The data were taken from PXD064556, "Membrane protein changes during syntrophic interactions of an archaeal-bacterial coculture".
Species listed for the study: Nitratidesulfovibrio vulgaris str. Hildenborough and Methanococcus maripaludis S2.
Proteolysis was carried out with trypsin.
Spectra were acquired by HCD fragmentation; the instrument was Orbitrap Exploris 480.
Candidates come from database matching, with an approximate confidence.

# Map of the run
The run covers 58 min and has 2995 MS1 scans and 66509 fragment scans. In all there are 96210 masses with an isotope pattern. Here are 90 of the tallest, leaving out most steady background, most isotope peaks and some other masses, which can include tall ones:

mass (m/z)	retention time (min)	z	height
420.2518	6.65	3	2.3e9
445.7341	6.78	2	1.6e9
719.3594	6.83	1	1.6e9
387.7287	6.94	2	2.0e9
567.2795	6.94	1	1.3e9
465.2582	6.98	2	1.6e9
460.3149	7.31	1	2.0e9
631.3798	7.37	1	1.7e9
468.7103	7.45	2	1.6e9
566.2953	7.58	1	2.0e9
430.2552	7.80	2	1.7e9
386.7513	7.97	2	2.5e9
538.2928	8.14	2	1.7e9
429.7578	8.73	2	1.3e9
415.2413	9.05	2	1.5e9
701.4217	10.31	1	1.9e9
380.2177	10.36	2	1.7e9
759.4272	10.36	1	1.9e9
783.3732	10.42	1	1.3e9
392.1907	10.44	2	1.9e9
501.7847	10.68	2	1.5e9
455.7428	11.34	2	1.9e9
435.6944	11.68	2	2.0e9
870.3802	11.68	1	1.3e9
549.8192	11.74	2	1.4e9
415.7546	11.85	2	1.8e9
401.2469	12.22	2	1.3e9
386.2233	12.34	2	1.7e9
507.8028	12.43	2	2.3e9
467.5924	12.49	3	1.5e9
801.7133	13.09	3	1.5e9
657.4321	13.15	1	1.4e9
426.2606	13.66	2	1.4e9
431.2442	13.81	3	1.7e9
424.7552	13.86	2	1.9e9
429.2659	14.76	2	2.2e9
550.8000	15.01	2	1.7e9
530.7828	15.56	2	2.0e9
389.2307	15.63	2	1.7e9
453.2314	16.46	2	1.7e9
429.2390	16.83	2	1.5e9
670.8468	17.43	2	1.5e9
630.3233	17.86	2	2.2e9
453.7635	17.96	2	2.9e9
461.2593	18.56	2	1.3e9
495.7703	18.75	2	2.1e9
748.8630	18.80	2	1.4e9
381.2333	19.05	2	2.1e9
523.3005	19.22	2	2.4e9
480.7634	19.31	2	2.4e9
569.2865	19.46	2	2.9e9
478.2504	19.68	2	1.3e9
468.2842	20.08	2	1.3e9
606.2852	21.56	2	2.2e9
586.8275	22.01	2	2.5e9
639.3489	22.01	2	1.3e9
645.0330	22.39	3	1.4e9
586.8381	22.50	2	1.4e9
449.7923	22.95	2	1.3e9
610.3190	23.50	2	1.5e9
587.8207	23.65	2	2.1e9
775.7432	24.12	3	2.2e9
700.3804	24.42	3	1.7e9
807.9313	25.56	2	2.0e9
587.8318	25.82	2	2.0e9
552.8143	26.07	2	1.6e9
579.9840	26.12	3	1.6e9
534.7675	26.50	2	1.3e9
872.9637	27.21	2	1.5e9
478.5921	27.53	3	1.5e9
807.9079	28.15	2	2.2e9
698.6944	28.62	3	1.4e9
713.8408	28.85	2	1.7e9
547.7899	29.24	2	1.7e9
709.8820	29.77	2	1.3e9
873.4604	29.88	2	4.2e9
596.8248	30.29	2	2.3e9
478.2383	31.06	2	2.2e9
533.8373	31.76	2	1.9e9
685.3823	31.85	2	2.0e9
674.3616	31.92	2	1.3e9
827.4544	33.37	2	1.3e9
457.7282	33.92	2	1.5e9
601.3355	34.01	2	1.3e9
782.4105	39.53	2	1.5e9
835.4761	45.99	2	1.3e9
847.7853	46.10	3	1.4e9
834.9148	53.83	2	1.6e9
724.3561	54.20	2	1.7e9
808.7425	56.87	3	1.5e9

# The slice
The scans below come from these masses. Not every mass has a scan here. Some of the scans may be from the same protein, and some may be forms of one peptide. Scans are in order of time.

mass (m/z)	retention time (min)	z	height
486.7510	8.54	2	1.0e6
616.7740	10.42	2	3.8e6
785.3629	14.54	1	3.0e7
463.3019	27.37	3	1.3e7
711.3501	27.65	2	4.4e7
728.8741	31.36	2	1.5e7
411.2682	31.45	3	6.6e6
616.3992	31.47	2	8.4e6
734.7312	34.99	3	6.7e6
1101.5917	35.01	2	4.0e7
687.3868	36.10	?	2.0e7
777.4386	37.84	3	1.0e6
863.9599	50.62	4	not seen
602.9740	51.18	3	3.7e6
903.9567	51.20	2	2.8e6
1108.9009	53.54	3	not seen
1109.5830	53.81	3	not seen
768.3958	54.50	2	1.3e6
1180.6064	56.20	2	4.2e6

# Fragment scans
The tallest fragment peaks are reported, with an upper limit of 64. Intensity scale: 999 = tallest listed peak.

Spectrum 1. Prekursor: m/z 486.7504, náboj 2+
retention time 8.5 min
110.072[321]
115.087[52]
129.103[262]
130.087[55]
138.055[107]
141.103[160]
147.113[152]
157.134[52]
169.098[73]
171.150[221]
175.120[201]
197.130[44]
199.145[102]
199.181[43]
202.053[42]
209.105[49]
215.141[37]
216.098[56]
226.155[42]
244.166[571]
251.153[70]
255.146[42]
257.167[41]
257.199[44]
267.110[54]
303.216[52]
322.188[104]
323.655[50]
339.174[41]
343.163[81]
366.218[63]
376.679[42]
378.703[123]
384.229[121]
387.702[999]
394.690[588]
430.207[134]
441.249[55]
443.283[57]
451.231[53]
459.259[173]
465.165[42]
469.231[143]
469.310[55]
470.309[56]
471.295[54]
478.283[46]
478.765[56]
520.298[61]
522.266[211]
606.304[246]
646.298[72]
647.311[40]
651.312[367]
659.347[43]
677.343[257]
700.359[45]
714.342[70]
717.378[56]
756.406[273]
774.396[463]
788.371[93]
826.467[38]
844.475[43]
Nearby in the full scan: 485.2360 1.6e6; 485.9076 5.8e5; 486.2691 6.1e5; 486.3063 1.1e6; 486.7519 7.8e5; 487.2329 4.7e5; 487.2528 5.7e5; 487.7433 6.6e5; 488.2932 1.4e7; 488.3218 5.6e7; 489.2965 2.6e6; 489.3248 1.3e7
Identified fragments: y(1) +R (175.12), y(4) +YSP (522.27), y(5) +E (651.31), y(6) +H (788.37), y(6)++ (394.69), y(7)++ +A (430.21), b(3) +LAH (322.19), b(4) +E (451.23), y(2)-NH3 (255.15), a(2) (157.13), imm H (110.07)
Peptide candidates:
- LAHEYSPR, confident
Protein: HTH-type transcriptional regulatory protein TyrR (DVU_2827, Q727M8, Nitratidesulfovibrio vulgaris)

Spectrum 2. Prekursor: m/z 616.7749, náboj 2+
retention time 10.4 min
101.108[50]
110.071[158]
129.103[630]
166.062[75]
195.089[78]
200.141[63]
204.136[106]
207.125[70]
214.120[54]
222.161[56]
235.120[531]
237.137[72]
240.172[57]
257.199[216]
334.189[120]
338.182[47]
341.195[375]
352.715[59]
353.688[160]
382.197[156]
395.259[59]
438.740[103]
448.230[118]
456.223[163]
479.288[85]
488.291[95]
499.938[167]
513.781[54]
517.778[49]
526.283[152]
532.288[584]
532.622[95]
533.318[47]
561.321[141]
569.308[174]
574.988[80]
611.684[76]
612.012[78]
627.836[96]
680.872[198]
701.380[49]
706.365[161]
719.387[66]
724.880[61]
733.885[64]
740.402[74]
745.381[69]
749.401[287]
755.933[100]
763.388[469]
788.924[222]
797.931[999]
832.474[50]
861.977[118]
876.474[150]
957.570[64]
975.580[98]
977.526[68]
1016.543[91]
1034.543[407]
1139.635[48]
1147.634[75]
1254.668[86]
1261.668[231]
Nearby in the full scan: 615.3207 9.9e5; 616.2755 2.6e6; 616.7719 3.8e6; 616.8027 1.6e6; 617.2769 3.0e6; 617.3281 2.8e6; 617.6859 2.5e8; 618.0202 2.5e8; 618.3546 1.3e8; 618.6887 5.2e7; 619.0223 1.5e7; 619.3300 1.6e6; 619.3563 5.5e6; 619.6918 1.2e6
Identified fragments: y(2) +GK (204.14), y(1)-H2O (129.10), a(1) (101.11)
Peptide candidates:
- KSTFYDGDDGK, unlikely
Protein: a variant or close relative of Probable S-methyl-5'-thioinosine phosphorylase (mtaP, Q6M0T3, Methanococcus maripaludis), if the peptide is right
Another precursor seems to contribute: KKPHVNIGTIGHIDHGK/3 at m/z 617.69, with b(2) (257.20), y(3) (341.20), y(4) (456.22), y(5) (569.31), y(6) (706.37), y(7) (763.39), y(8) (876.47), b(9) (975.58), y(10) (1034.54), y(12) (1261.67)

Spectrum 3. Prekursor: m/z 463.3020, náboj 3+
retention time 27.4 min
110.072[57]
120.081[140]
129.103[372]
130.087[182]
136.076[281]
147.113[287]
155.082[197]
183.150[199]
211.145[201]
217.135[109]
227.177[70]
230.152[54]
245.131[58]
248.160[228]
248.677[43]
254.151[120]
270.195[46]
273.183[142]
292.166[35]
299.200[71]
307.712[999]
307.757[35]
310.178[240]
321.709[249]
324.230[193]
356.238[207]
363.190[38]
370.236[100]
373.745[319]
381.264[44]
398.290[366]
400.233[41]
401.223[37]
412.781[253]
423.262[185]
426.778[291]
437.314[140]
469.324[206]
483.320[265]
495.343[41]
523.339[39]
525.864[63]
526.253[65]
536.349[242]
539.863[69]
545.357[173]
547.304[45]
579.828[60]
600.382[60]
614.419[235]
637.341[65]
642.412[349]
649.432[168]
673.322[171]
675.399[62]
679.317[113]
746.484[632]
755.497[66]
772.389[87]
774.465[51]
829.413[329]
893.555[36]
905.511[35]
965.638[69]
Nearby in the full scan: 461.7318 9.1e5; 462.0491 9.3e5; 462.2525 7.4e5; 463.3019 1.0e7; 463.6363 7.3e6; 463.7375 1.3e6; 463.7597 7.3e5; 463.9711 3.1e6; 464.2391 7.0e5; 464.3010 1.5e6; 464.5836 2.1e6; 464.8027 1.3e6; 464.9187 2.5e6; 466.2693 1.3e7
Identified fragments: y(1) +K (147.11), y(2) +Y (310.18), y(3) +L (423.26), y(4) +I (536.35), y(5) +I (649.43), y(6) +P (746.48), y(6)++ (373.75), y(7) +F (893.56), b(2) +RI (270.20), b(3) +K (398.29), b(4) +P (495.34), b(5) +F (642.41), b(5)++ (321.71), b(6)++ +P (370.24), b(7)++ +I (426.78), b(8) +I (965.64), b(8)++ (483.32), b(9)++ +L (539.86), y(1)-H2O (129.10), y(1)-NH3 (130.09), y(2)-H2O (292.17), b(3)-NH3 (381.26), a(5) (614.42), int PI-CO (183.15), int PI (211.15), int PF-CO (217.14), int II (227.18), int PF (245.13), int PII (324.23), int PIIL (437.31), int PIILY (600.38), imm F (120.08), imm Y (136.08)
Peptide candidates:
- RIKPFPIILYK, confident
Protein: Cytokinin riboside 5'-monophosphate phosphoribohydrolase (DVU_1529, Q72BV5, Nitratidesulfovibrio vulgaris)

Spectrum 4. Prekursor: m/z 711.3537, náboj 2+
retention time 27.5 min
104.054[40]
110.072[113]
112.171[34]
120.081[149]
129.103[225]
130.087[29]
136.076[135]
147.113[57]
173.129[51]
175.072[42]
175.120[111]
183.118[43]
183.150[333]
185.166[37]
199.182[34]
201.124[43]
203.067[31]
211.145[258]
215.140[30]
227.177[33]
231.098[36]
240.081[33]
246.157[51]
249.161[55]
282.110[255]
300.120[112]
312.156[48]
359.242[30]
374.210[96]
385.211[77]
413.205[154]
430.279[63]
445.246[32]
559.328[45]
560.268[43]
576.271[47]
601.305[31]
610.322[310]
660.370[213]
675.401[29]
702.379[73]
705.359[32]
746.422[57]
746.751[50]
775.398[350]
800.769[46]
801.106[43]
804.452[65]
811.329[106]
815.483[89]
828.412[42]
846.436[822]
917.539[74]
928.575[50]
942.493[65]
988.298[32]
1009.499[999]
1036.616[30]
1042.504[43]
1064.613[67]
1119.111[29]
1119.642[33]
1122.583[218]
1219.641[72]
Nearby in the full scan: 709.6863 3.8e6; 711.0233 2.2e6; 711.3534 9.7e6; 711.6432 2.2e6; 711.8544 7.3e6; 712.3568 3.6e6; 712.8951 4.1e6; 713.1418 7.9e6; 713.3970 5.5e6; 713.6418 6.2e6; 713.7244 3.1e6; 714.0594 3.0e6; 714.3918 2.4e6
Identified fragments: y(1) +R (175.12), y(2) +A (246.16), y(3) +I (359.24), y(4) +A (430.28), y(5) +E (559.33), y(6) +T (660.37), y(7) +D (775.40), y(8) +A (846.44), y(9) +Y (1009.50), y(10) +L (1122.58), y(11) +P (1219.64), y(11)++ (610.32), b(2) +DS (203.07), b(3) +P (300.12), b(4) +L (413.21), b(5) +Y (576.27), b(3)-H2O (282.11), a(2) (175.07), a(4) (385.21), int PL-CO (183.15), int PL (211.15), int TE (231.10), int PLY (374.21), int PLYA (445.25), imm Y (136.08)
Peptide candidates:
- DSPLYADTEAIAR, confident
Protein: Cytokinin riboside 5'-monophosphate phosphoribohydrolase (DVU_1529, Q72BV5, Nitratidesulfovibrio vulgaris)

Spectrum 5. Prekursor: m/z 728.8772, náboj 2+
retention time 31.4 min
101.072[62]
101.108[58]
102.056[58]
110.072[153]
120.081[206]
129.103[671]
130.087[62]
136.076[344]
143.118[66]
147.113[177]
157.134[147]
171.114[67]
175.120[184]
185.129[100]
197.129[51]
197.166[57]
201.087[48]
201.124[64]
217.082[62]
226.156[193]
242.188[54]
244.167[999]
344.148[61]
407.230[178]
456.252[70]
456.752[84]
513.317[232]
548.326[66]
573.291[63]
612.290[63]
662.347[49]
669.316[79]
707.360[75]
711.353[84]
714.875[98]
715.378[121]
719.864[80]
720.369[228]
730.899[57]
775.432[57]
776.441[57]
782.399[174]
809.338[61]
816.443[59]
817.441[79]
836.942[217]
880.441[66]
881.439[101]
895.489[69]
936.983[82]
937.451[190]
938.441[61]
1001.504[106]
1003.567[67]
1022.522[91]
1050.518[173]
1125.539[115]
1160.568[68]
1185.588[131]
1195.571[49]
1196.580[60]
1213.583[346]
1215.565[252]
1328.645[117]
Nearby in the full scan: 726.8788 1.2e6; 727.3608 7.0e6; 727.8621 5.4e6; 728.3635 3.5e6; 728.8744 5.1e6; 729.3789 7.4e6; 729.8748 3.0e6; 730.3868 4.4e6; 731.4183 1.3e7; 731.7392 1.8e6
Identified fragments: y(1) +R (175.12), y(9) (1215.57), y(10) +L (1328.65), b(2) +KL (242.19), a(1) (101.11), p-H2O++ (719.86), p-NH3++ (720.37), imm E (102.06), imm Y (136.08)
Peptide candidates:
- KLDENEVKYYR, possible
Protein: Glycosyltransferase RgtA/B/C/D-like domain-containing protein (HNP90_000683, A0A7J9PG77, Methanococcus maripaludis), if the peptide is right

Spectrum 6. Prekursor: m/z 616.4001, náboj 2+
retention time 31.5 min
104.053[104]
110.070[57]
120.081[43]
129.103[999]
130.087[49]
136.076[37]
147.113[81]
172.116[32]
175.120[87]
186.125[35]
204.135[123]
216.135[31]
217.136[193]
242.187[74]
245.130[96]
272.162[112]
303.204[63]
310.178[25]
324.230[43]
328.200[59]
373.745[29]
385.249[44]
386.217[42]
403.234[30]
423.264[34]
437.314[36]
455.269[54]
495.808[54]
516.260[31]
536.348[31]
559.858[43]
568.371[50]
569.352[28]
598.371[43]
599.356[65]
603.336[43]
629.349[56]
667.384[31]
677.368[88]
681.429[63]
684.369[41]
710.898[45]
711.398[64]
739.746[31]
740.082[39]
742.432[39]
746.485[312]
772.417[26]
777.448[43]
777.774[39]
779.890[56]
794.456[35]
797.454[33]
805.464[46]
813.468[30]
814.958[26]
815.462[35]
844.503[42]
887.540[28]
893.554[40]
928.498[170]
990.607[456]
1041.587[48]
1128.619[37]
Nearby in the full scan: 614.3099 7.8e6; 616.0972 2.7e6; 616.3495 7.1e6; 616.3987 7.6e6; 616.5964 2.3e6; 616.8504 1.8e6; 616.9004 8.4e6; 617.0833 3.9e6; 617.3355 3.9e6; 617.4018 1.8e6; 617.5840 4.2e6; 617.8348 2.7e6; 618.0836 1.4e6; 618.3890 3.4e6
Compared with scan 3, this peptide measures about 156.10 Da lighter. Shared peaks include that scan's y(1), y(2), y(3), y(4), y(6), y(6)++ and y(7). Moved by the same mass: that scan's b(3) to 242.19 (b(2) here).
Identified fragments: y(1) +K (147.11), y(2) +Y (310.18), y(3) +L (423.26), y(4) +I (536.35), y(6) +PI (746.49), y(6)++ (373.75), y(7) +F (893.55), y(8) +P (990.61), y(8)++ (495.81), y(9)++ +K (559.86), b(2) +IK (242.19), y(1)-H2O (129.10), y(1)-NH3 (130.09), int PII (324.23), int PIIL (437.31), int PFPI (455.27), imm F (120.08), imm Y (136.08)
Peptide candidates:
- IKPFPIILYK, confident
Protein: Cytokinin riboside 5'-monophosphate phosphoribohydrolase (DVU_1529, Q72BV5, Nitratidesulfovibrio vulgaris)
Another precursor seems to contribute: MIDRILADLSKTEGIKGSMVVGK/4 at m/z 616.10, with y(2) (204.14), y(3) (303.20), b(4) (516.26), b(5) (629.35), y(7) (677.37), b(6) (742.43), y(8) (805.46), b(7) (813.47), b(8) (928.50), b(9) (1041.59), b(10) (1128.62)

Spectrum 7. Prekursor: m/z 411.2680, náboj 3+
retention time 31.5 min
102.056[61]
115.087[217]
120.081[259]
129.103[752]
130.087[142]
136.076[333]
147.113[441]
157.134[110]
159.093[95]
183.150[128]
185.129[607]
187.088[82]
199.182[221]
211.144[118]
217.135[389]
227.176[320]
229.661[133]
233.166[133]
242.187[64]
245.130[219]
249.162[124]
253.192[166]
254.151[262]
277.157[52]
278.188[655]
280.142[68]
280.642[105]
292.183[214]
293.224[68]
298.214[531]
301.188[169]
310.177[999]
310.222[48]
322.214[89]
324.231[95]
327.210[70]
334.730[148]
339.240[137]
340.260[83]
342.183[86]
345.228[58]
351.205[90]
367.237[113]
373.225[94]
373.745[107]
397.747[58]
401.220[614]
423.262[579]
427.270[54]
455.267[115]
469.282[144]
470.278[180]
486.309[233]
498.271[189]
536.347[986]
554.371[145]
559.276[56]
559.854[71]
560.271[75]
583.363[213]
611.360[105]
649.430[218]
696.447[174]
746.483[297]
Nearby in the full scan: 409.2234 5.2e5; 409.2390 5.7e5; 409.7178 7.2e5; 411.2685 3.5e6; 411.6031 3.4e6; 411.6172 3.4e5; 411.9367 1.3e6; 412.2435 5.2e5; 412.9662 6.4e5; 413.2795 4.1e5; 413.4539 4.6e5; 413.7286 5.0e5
The same neutral mass as scan 6, in a different charge state and at about the same time. Recurring here: scan 6's b(2), y(1), y(2), y(3), y(4), y(6), y(6)++ and y(9)++.
Identified fragments: y(1) +K (147.11), y(2) +Y (310.18), y(3) +L (423.26), y(4) +I (536.35), y(5) +I (649.43), y(6) +P (746.48), y(6)++ (373.75), y(9)++ +KPF (559.85), b(2) +IK (242.19), b(3) +P (339.24), b(4) +F (486.31), b(5) +P (583.36), b(5)++ (292.18), b(6) +I (696.45), y(1)-H2O (129.10), y(1)-NH3 (130.09), b(3)-NH3 (322.21), b(4)-NH3 (469.28), int PI-CO (183.15), int II-CO (199.18), int PI (211.14), int PF-CO (217.14), int II (227.18), int PF (245.13), int LY-CO (249.16), int LY (277.16), int PII (324.23), int IIL (340.26), int PFP (342.18), int KPF (373.23), int PFPI (455.27), int KPFP (470.28), imm F (120.08), imm Y (136.08)
Peptide candidates:
- IKPFPIILYK, confident
Protein: Cytokinin riboside 5'-monophosphate phosphoribohydrolase (DVU_1529, Q72BV5, Nitratidesulfovibrio vulgaris)

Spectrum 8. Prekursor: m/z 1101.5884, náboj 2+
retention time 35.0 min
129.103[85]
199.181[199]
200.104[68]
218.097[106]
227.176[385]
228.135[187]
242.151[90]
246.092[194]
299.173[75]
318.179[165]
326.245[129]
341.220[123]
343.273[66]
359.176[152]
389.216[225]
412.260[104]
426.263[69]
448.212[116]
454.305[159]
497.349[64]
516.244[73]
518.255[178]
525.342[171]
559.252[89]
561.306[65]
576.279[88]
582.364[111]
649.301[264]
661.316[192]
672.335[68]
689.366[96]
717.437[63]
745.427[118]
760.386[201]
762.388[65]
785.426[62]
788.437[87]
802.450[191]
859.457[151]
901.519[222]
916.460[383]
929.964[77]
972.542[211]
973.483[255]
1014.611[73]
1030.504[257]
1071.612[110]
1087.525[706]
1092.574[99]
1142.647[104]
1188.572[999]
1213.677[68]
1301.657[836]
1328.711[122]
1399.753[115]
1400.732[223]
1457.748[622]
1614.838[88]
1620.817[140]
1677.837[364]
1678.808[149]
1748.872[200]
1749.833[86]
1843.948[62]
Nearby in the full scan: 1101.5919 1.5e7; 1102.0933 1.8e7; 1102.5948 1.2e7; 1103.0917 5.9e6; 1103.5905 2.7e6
Identified fragments: y(3) +GNK (318.18), y(4) +A (389.22), y(5) +E (518.26), y(6) +M (649.30), y(7) +L (762.39), y(9) +PG (916.46), y(10) +G (973.48), y(11) +G (1030.50), y(12) +G (1087.53), y(13) +T (1188.57), y(14) +I (1301.66), y(15) +V (1400.73), y(16) +G (1457.75), y(17) +Y (1620.82), y(18) +G (1677.84), y(19) +A (1748.87), b(2) +LL (227.18), b(3) +V (326.25), b(4) +Q (454.31), b(5) +A (525.34), b(6) +G (582.36), b(7) +Y (745.43), b(8) +G (802.45), b(9) +V (901.52), b(10) +I (1014.61), y(1)-H2O (129.10), y(20)-H2O++ (929.96), b(8)-NH3 (785.43), a(2) (199.18), a(5) (497.35), a(7) (717.44), p-H2O++ (1092.57), int QA (200.10), int VQ (228.14), int VQA (299.17), int LVQ (341.22), int LVQA (412.26)
Peptide candidates:
- LLVQAGYGVITGGGPGLMEAGNK, confident
Protein: Cytokinin riboside 5'-monophosphate phosphoribohydrolase (DVU_1529, Q72BV5, Nitratidesulfovibrio vulgaris)
Another precursor seems to contribute: NMITGASQADAAVLVVNVDDAK/2 at m/z 1101.56, with b(2) (246.09), b(3) (359.18), y(6) (661.32), y(7) (760.39), y(8) (859.46), y(9) (972.54), y(10) (1071.61), y(11) (1142.65), y(13) (1328.71), y(14) (1399.75), y(16) (1614.84), y(19) (1843.95)

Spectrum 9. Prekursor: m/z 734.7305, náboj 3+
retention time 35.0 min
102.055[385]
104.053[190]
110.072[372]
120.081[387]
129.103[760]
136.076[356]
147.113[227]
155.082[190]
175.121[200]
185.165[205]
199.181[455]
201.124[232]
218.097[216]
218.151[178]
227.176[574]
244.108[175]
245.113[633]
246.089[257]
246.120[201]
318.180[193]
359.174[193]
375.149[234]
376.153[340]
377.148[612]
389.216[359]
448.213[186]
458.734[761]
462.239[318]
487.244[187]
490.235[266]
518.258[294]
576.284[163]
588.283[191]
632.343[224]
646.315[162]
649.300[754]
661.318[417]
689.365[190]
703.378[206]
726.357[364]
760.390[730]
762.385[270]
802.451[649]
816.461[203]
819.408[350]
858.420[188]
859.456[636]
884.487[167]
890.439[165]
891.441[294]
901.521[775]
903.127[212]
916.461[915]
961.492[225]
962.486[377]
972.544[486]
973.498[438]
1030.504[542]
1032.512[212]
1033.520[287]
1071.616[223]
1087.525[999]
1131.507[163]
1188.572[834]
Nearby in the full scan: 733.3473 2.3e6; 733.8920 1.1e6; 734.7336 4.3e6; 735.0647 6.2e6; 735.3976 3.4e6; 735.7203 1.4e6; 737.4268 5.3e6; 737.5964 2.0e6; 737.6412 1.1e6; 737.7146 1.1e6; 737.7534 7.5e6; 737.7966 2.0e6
Same neutral mass as scan 8, at another charge and at about the same time. The peaks in common include scan 8's y(4), y(5), y(6), y(7), y(9), y(11), y(12) and y(13).
Identified fragments: y(1) +K (147.11), y(3) +GN (318.18), y(4) +A (389.22), y(5) +E (518.26), y(6) +M (649.30), y(7) +L (762.39), y(8) +G (819.41), y(9) +P (916.46), y(9)++ (458.73), y(10)++ +G (487.24), y(11) +G (1030.50), y(12) +G (1087.53), y(13) +T (1188.57), b(2) +LL (227.18), b(8) (802.45), b(9) +V (901.52), y(1)-H2O (129.10), b(9)-NH3 (884.49), a(2) (199.18), int GP (155.08), imm E (102.06), imm M (104.05), imm Y (136.08)
Peptide candidates:
- LLVQAGYGVITGGGPGLMEAGNK, confident
Protein: Cytokinin riboside 5'-monophosphate phosphoribohydrolase (DVU_1529, Q72BV5, Nitratidesulfovibrio vulgaris)

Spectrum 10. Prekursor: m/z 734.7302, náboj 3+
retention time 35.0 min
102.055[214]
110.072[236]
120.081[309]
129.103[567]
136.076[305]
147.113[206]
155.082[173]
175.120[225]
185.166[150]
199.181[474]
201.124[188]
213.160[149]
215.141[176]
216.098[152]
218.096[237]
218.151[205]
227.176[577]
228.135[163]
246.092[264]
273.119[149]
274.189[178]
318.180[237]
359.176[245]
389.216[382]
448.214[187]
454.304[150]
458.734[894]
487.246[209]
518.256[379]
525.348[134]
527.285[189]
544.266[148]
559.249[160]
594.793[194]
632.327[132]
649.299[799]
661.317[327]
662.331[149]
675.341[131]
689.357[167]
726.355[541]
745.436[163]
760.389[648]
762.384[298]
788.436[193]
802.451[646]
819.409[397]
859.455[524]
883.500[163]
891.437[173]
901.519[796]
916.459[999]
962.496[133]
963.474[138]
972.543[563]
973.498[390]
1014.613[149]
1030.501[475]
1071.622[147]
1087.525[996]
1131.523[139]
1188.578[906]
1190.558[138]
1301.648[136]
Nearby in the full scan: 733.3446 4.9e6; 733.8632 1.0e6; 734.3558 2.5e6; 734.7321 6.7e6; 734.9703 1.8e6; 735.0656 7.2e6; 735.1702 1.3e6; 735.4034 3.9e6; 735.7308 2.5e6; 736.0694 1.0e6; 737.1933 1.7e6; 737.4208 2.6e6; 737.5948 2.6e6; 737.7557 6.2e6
Same precursor as scan 9 and at about the same time. The peaks in common include scan 9's y(7), y(8), y(9), y(9)++, y(10)++, y(11), y(12) and y(13).
Identified fragments: y(1) +K (147.11), y(3) +GN (318.18), y(4) +A (389.22), y(5) +E (518.26), y(6) +M (649.30), y(7) +L (762.38), y(8) +G (819.41), y(9) +P (916.46), y(9)++ (458.73), y(10)++ +G (487.25), y(11) +G (1030.50), y(12) +G (1087.53), y(12)++ (544.27), y(13) +T (1188.58), y(13)++ (594.79), y(14) +I (1301.65), b(2) +LL (227.18), b(4) +VQ (454.30), b(5) +A (525.35), b(7) +GY (745.44), b(8) +G (802.45), b(9) +V (901.52), b(10) +I (1014.61), y(1)-H2O (129.10), b(9)-H2O (883.50), a(2) (199.18), int GP (155.08), int LV-CO (185.17), int LV (213.16), int IT (215.14), int TGG (216.10), int VQ (228.14), int TGGG (273.12), imm E (102.06), imm Y (136.08)
Peptide candidates:
- LLVQAGYGVITGGGPGLMEAGNK, confident
Protein: Cytokinin riboside 5'-monophosphate phosphoribohydrolase (DVU_1529, Q72BV5, Nitratidesulfovibrio vulgaris)

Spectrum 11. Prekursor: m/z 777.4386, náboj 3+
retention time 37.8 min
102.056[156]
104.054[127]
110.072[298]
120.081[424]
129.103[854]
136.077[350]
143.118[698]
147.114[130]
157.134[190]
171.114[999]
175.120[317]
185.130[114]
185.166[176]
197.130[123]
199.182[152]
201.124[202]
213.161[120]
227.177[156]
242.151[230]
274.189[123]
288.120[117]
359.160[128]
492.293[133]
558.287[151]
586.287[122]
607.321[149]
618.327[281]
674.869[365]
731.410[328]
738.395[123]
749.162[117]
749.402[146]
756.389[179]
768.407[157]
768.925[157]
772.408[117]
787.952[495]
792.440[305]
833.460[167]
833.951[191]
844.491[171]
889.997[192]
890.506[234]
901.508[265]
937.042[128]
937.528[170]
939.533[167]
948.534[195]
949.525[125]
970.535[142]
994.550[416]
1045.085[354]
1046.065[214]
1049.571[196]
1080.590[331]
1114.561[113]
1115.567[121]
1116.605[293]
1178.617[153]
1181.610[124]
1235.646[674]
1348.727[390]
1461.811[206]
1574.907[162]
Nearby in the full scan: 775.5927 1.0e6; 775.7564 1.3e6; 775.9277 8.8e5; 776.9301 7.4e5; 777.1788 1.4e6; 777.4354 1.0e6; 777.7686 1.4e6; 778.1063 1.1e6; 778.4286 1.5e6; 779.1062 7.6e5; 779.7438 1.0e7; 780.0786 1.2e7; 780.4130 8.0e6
Identified fragments: y(1) +R (175.12), y(4) +VFA (492.29), y(5) +D (607.32), y(7) +GK (792.44), y(9) +GV (948.53), y(10) +T (1049.57), y(11) +E (1178.62), y(12) +G (1235.65), y(12)++ (618.33), y(13) +L (1348.73), y(13)++ (674.87), y(14) +I (1461.81), y(14)++ (731.41), y(15) +L (1574.91), y(15)++ (787.95), y(16)++ +I (844.49), y(17)++ +N (901.51), y(18)++ +A (937.04), y(19)++ +D (994.55), y(20)++ +T (1045.09), y(21)++ +A (1080.59), b(2) +VA (171.11), b(3) +A (242.15), b(8) (756.39), a(2) (143.12), int IL-CO (199.18), int IL (227.18), int ATD (288.12), int AATD (359.16), imm E (102.06), imm F (120.08)
Peptide candidates:
- VAATDANILILGETGVGKDVFAR, probable
Protein: HTH-type transcriptional regulatory protein TyrR (DVU_2827, Q727M8, Nitratidesulfovibrio vulgaris)

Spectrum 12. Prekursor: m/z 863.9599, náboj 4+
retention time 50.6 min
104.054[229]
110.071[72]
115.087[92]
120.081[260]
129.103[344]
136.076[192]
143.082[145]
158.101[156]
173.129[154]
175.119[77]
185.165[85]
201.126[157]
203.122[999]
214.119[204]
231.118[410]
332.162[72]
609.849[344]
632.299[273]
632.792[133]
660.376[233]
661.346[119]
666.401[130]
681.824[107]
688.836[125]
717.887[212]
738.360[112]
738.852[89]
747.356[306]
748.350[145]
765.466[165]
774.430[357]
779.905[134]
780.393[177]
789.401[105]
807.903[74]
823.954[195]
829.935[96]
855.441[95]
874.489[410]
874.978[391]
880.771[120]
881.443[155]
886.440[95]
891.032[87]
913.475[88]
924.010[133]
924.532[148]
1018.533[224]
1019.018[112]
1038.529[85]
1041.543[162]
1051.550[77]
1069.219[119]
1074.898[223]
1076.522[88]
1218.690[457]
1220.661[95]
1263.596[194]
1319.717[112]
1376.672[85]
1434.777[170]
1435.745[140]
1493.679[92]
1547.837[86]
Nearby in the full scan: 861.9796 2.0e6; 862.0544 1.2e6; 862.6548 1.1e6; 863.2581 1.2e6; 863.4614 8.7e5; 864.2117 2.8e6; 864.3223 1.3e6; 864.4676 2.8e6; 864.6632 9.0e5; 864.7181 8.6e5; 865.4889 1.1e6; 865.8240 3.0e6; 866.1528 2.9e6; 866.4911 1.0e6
Identified fragments: y(5) (666.40), y(6) +V (765.47), y(10) (1218.69), y(10)++ (609.85), y(11) +T (1319.72), y(11)++ (660.38), y(12) +D (1434.78), y(12)++ (717.89), y(13) +L (1547.84), y(13)++ (774.43), y(14)++ +V (823.95), y(15)++ +T (874.49), y(16)++ +V (924.01), y(28)+++ (1074.90), b(2) +MV (231.12), b(3) +T (332.16), b(13) (1493.68), b(13)++ (747.36), y(1)-H2O (129.10), b(13)-H2O++ (738.36), b(13)-NH3++ (738.85), a(2) (203.12), int VT-CO (173.13), int VT (201.13), imm M (104.05), imm Y (136.08)
Peptide candidates:
- MVTGGYIREEELDLVTVLDTPEQVVSYIRK, probable
Protein: Cytokinin riboside 5'-monophosphate phosphoribohydrolase (DVU_1529, Q72BV5, Nitratidesulfovibrio vulgaris)

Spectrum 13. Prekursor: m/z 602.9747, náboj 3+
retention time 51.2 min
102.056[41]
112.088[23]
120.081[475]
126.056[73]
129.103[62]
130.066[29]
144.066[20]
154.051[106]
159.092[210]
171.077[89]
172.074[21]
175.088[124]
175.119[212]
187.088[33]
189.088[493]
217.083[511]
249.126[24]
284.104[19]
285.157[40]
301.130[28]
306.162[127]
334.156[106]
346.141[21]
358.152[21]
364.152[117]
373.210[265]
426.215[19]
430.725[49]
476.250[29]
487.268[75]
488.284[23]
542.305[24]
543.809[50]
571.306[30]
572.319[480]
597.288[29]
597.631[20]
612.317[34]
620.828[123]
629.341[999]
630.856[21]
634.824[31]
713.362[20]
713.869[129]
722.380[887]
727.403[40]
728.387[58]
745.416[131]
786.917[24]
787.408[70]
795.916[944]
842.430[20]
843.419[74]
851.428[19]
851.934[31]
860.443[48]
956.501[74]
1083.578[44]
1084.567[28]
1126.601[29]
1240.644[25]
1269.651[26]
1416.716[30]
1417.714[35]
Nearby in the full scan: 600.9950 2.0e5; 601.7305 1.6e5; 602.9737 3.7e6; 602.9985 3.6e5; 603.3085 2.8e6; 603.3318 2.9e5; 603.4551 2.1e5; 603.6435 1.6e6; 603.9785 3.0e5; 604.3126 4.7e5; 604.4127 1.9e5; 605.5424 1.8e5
Identified fragments: y(1) +R (175.12), y(5) (745.42), y(5)++ (373.21), y(6) +D (860.44), y(6)++ (430.73), y(7)++ +L (487.27), y(8)++ +L (543.81), y(9)++ +G (572.32), y(10)++ +N (629.34), y(11)++ +W (722.38), y(12)++ +F (795.92), b(2) +SE (217.08), b(3) +F (364.15), y(4)-NH3 (542.31), y(5)-H2O (727.40), y(5)-NH3 (728.39), y(6)-H2O (842.43), y(6)-NH3 (843.42), y(7)-NH3 (956.50), y(9)-NH3 (1126.60), y(10)-NH3 (1240.64), y(10)-NH3++ (620.83), y(11)-NH3++ (713.87), y(12)-H2O++ (786.92), y(12)-NH3++ (787.41), y(13)-H2O++ (851.43), b(3)-H2O (346.14), a(2) (189.09), int NG (172.07), int NGL (285.16), int WN (301.13), int FW-CO (306.16), int FW (334.16), int WNG (358.15), imm E (102.06), imm R-NH3 (112.09), imm F (120.08), imm W (159.09), y(13)-H2O++ isotope (851.93)
Peptide candidates:
- SEFWNGLLDWIRDR, confident
Protein: Cytokinin riboside 5'-monophosphate phosphoribohydrolase (DVU_1529, Q72BV5, Nitratidesulfovibrio vulgaris)

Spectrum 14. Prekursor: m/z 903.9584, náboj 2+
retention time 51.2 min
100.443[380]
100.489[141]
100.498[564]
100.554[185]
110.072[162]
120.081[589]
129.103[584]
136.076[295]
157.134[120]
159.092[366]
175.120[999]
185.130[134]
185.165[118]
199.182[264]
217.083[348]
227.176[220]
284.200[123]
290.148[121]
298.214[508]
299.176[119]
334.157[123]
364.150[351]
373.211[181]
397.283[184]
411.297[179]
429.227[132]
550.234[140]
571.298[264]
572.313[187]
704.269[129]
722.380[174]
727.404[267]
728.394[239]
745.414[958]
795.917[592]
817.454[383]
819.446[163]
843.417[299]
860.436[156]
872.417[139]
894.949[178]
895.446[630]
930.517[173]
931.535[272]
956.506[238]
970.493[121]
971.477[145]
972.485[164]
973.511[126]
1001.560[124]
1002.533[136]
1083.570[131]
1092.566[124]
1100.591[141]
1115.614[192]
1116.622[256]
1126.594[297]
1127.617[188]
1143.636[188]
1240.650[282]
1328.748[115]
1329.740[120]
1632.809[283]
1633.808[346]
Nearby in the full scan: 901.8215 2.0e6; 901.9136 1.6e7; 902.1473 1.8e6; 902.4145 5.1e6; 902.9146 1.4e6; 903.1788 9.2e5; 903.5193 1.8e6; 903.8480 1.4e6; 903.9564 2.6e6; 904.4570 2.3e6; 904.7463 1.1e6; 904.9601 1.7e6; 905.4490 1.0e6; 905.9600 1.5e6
Same neutral mass as scan 13, in a different charge state and at about the same time. The peaks in common include that scan's b(2), b(3), y(1), y(5), y(6), y(9)++, y(11)++ and y(12)++.
Identified fragments: y(1) +R (175.12), y(2) +D (290.15), y(5) +WIR (745.41), y(6) +D (860.44), y(7) +L (973.51), y(9) +GL (1143.64), y(9)++ (572.31), y(11)++ +WN (722.38), y(12)++ +F (795.92), b(2) +SE (217.08), b(3) +F (364.15), b(4) +W (550.23), b(13) (1632.81), y(3)-NH3 (429.23), y(5)-H2O (727.40), y(5)-NH3 (728.39), y(6)-NH3 (843.42), y(7)-NH3 (956.51), y(9)-NH3 (1126.59), y(10)-NH3 (1240.65), b(6)-NH3 (704.27), p-H2O++ (894.95), p-NH3++ (895.45), int LL-CO (199.18), int LL (227.18), int GLL (284.20), int FW (334.16), int DWIR (571.30), imm F (120.08), imm W (159.09), b(13) isotope (1633.81)
Peptide candidates:
- SEFWNGLLDWIRDR, confident
Protein: Cytokinin riboside 5'-monophosphate phosphoribohydrolase (DVU_1529, Q72BV5, Nitratidesulfovibrio vulgaris)

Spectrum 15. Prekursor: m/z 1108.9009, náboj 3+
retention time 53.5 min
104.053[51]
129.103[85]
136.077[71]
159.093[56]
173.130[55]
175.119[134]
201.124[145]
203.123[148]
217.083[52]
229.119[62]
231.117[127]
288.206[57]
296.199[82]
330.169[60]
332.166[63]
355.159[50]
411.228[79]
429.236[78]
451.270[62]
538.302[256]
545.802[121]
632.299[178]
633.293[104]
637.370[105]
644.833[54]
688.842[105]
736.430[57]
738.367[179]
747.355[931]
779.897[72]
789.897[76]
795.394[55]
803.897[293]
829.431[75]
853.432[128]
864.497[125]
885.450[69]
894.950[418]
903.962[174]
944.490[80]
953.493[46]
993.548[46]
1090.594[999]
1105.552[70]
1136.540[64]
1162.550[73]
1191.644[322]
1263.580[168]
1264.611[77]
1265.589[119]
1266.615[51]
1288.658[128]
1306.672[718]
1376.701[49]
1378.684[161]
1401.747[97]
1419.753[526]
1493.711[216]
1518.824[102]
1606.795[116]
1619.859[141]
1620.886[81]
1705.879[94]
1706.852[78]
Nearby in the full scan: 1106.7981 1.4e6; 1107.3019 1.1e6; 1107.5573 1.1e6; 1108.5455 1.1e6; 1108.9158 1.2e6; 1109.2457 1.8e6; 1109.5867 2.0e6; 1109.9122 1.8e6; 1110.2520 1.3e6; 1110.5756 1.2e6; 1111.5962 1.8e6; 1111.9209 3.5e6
Against scan 12, the neutral mass is about 128.13 Da lighter. Recurring here: scan 12's b(2), b(3), b(13) and b(13)++. Moved by the same mass: that scan's y(12) to 1306.67 (y(11) here).
Identified fragments: y(1) +R (175.12), y(2) +I (288.21), y(3) +Y (451.27), y(4) +S (538.30), y(5) +V (637.37), y(6) +V (736.43), y(7) +Q (864.50), y(8) +E (993.55), y(9) +P (1090.59), y(9)++ (545.80), y(10) +T (1191.64), y(11) +D (1306.67), y(12) +L (1419.75), y(13) +V (1518.82), y(14) +T (1619.86), b(2) +MV (231.12), b(3) +T (332.17), b(10) (1136.54), b(11) +E (1265.59), b(11)++ (633.29), b(12) +L (1378.68), b(13) +D (1493.71), b(13)++ (747.36), b(14) +L (1606.80), b(14)++ (803.90), b(15) +V (1705.88), b(15)++ (853.43), b(16)++ +T (903.96), b(17)++ +V (953.49), y(11)-H2O (1288.66), y(11)-H2O++ (644.83), y(12)-H2O (1401.75), b(14)-NH3++ (795.39), b(16)-H2O++ (894.95), b(17)-H2O++ (944.49), a(2) (203.12), int VT-CO (173.13), int VT (201.12), int DT (217.08), int LD (229.12), int LDT (330.17), int DLVT (429.24), imm M (104.05), imm Y (136.08)
Peptide candidates:
- MVTGGYIREEELDLVTVLDTPEQVVSYIR, probable
Protein: Cytokinin riboside 5'-monophosphate phosphoribohydrolase (DVU_1529, Q72BV5, Nitratidesulfovibrio vulgaris)

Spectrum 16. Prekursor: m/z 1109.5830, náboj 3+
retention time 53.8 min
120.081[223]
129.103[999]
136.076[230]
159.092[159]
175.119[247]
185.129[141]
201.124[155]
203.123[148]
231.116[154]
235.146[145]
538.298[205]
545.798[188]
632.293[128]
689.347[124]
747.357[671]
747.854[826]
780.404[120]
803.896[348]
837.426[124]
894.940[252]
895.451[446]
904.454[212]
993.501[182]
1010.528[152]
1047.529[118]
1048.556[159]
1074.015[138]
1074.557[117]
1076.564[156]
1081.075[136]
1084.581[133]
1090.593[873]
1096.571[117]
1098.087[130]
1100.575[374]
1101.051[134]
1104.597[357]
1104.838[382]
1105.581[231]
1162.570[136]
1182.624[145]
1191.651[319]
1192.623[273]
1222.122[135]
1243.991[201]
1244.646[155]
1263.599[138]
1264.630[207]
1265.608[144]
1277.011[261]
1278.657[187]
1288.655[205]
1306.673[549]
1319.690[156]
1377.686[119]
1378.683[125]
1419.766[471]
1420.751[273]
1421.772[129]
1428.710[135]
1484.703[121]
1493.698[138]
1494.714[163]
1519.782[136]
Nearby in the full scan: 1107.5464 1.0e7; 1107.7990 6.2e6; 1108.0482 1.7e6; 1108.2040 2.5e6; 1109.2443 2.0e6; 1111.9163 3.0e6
Identified fragments: y(1) +R (175.12), y(4) +SYI (538.30), y(9) (1090.59), y(9)++ (545.80), y(10) +T (1191.65), y(11) +D (1306.67), y(12) +L (1419.77), b(2) +MV (231.12), b(11) (1265.61), b(12) +L (1378.68), b(13) +D (1493.70), b(13)++ (747.36), b(14)++ +L (803.90), y(11)-H2O (1288.66), b(16)-H2O++ (894.94), b(16)-NH3++ (895.45), b(22)-H2O++ (1222.12), b(26)-H2O++ (1428.71), a(2) (203.12), imm Y (136.08), b(13)++ isotope (747.85)
Peptide candidates:
- MVTGGYIREEELDLVTVLDTPEQVVSYIR with an M+2 precursor, probable
Protein: Cytokinin riboside 5'-monophosphate phosphoribohydrolase (DVU_1529, Q72BV5, Nitratidesulfovibrio vulgaris)

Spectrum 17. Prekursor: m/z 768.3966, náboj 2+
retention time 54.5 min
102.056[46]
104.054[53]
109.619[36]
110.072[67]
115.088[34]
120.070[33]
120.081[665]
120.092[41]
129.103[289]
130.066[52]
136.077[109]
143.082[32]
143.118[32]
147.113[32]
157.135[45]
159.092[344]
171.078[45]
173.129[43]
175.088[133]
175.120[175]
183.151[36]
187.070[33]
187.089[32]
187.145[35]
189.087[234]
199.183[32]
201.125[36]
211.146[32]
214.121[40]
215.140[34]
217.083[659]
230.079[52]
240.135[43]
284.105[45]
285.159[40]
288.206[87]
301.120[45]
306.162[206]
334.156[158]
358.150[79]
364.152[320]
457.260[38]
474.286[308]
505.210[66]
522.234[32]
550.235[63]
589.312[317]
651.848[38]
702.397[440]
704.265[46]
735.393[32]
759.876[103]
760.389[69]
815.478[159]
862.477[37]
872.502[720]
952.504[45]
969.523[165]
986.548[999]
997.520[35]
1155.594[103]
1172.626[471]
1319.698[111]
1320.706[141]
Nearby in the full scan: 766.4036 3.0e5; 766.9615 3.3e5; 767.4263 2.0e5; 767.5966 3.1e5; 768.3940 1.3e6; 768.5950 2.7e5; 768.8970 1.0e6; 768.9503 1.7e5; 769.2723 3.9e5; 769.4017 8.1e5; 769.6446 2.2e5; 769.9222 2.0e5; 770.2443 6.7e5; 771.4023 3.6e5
Against scan 14, the neutral mass is about 271.12 Da lighter. The peaks in common include scan 14's b(2), b(3), b(4) and y(1). Moved by the same mass: that scan's y(5) to 474.29 (y(3) here), y(6) to 589.31 (y(4) here), y(7) to 702.40 (y(5) here), y(9) to 872.50 (y(7) here).
Identified fragments: y(1) +R (175.12), y(2) +I (288.21), y(3) +W (474.29), y(4) +D (589.31), y(5) +L (702.40), y(6) +L (815.48), y(7) +G (872.50), y(8) +N (986.55), y(9) +W (1172.63), y(10) +F (1319.70), b(2) +SE (217.08), b(3) +F (364.15), b(4) +W (550.24), y(3)-NH3 (457.26), y(8)-NH3 (969.52), y(9)-NH3 (1155.59), b(6)-NH3 (704.27), a(2) (189.09), a(4) (522.23), p-NH3++ (759.88), int NGL (285.16), int FW-CO (306.16), int FW (334.16), int WNG (358.15), imm E (102.06), imm F (120.08), imm W (159.09), y(10) isotope (1320.71)
Peptide candidates:
- SEFWNGLLDWIR, probable
Protein: Cytokinin riboside 5'-monophosphate phosphoribohydrolase (DVU_1529, Q72BV5, Nitratidesulfovibrio vulgaris)

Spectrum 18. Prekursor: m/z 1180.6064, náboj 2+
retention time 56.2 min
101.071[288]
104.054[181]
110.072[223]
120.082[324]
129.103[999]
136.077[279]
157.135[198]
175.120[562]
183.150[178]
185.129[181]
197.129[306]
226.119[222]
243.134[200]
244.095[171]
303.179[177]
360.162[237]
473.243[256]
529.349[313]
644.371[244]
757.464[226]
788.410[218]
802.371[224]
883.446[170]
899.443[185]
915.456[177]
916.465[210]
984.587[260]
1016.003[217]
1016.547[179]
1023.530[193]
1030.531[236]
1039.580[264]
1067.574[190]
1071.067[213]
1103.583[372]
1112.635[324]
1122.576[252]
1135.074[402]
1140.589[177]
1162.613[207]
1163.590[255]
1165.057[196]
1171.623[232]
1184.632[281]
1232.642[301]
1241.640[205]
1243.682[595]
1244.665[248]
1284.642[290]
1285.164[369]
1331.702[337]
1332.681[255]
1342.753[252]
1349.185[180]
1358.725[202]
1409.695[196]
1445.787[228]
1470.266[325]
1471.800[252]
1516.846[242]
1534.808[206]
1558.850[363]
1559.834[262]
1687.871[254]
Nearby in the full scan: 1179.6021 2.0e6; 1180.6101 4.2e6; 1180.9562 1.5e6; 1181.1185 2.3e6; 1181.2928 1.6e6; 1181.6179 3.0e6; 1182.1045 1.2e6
Identified fragments: y(1) +R (175.12), y(2) +Q (303.18), y(4) +LL (529.35), y(5) +D (644.37), y(6) +L (757.46), y(8) +QV (984.59), y(9) +Q (1112.64), y(10) +M (1243.68), y(11) +V (1342.75), y(12) +E (1471.80), y(13) +S (1558.85), y(14) +E (1687.87), b(7) (802.37), y(18)-H2O++ (1071.07), int EVM (360.16), int PVFE (473.24), imm Q (101.07), imm M (104.05), imm F (120.08)
Peptide candidates:
- NSQPVFESEVMQQVLDLLQR, confident
Protein: HTH-type transcriptional regulatory protein TyrR (DVU_2827, Q727M8, Nitratidesulfovibrio vulgaris)

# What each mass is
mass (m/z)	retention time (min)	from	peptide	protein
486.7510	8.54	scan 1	LAHEYSPR	HTH-type transcriptional regulatory protein TyrR (Q727M8)
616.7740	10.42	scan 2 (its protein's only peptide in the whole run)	KSTFYDGDDGK (only a guess)	a variant or close relative of mtaP, if the peptide is right (rests on one peptide)
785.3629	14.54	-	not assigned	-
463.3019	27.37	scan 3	RIKPFPIILYK	Cytokinin riboside 5'-monophosphate phosphoribohydrolase (Q72BV5)
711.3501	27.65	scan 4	DSPLYADTEAIAR	Cytokinin riboside 5'-monophosphate phosphoribohydrolase (Q72BV5)
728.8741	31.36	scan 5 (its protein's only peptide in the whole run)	KLDENEVKYYR (only a guess)	Glycosyltransferase RgtA/B/C/D-like domain-containing protein (A0A7J9PG77), if the peptide is right (rests on one peptide)
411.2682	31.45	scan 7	IKPFPIILYK	Cytokinin riboside 5'-monophosphate phosphoribohydrolase (Q72BV5)
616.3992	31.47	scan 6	IKPFPIILYK	Cytokinin riboside 5'-monophosphate phosphoribohydrolase (Q72BV5)
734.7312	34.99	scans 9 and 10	LLVQAGYGVITGGGPGLMEAGNK	Cytokinin riboside 5'-monophosphate phosphoribohydrolase (Q72BV5)
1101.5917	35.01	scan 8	LLVQAGYGVITGGGPGLMEAGNK	Cytokinin riboside 5'-monophosphate phosphoribohydrolase (Q72BV5)
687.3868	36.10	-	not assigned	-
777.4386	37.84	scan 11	VAATDANILILGETGVGKDVFAR	HTH-type transcriptional regulatory protein TyrR (Q727M8)
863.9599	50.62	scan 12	MVTGGYIREEELDLVTVLDTPEQVVSYIRK	Cytokinin riboside 5'-monophosphate phosphoribohydrolase (Q72BV5)
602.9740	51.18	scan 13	SEFWNGLLDWIRDR	Cytokinin riboside 5'-monophosphate phosphoribohydrolase (Q72BV5)
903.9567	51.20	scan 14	SEFWNGLLDWIRDR	Cytokinin riboside 5'-monophosphate phosphoribohydrolase (Q72BV5)
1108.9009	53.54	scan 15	MVTGGYIREEELDLVTVLDTPEQVVSYIR	Cytokinin riboside 5'-monophosphate phosphoribohydrolase (Q72BV5)
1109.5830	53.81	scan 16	MVTGGYIREEELDLVTVLDTPEQVVSYIR with an M+2 precursor	Cytokinin riboside 5'-monophosphate phosphoribohydrolase (Q72BV5)
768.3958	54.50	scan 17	SEFWNGLLDWIR	Cytokinin riboside 5'-monophosphate phosphoribohydrolase (Q72BV5)
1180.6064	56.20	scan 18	NSQPVFESEVMQQVLDLLQR	HTH-type transcriptional regulatory protein TyrR (Q727M8)

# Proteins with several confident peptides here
- Scans 1, 11 and 18: 3 peptides of HTH-type transcriptional regulatory protein TyrR (DVU_2827, Q727M8, Nitratidesulfovibrio vulgaris). These scans cover residues 145-195 of its 473 residues.
- Scans 3, 4, 6, 7, 8, 9, 10, 12, 13, 14, 15, 16 and 17: 8 peptides of Cytokinin riboside 5'-monophosphate phosphoribohydrolase (DVU_1529, Q72BV5, Nitratidesulfovibrio vulgaris). These scans cover residues 52-87 and 160-214 of its 218 residues.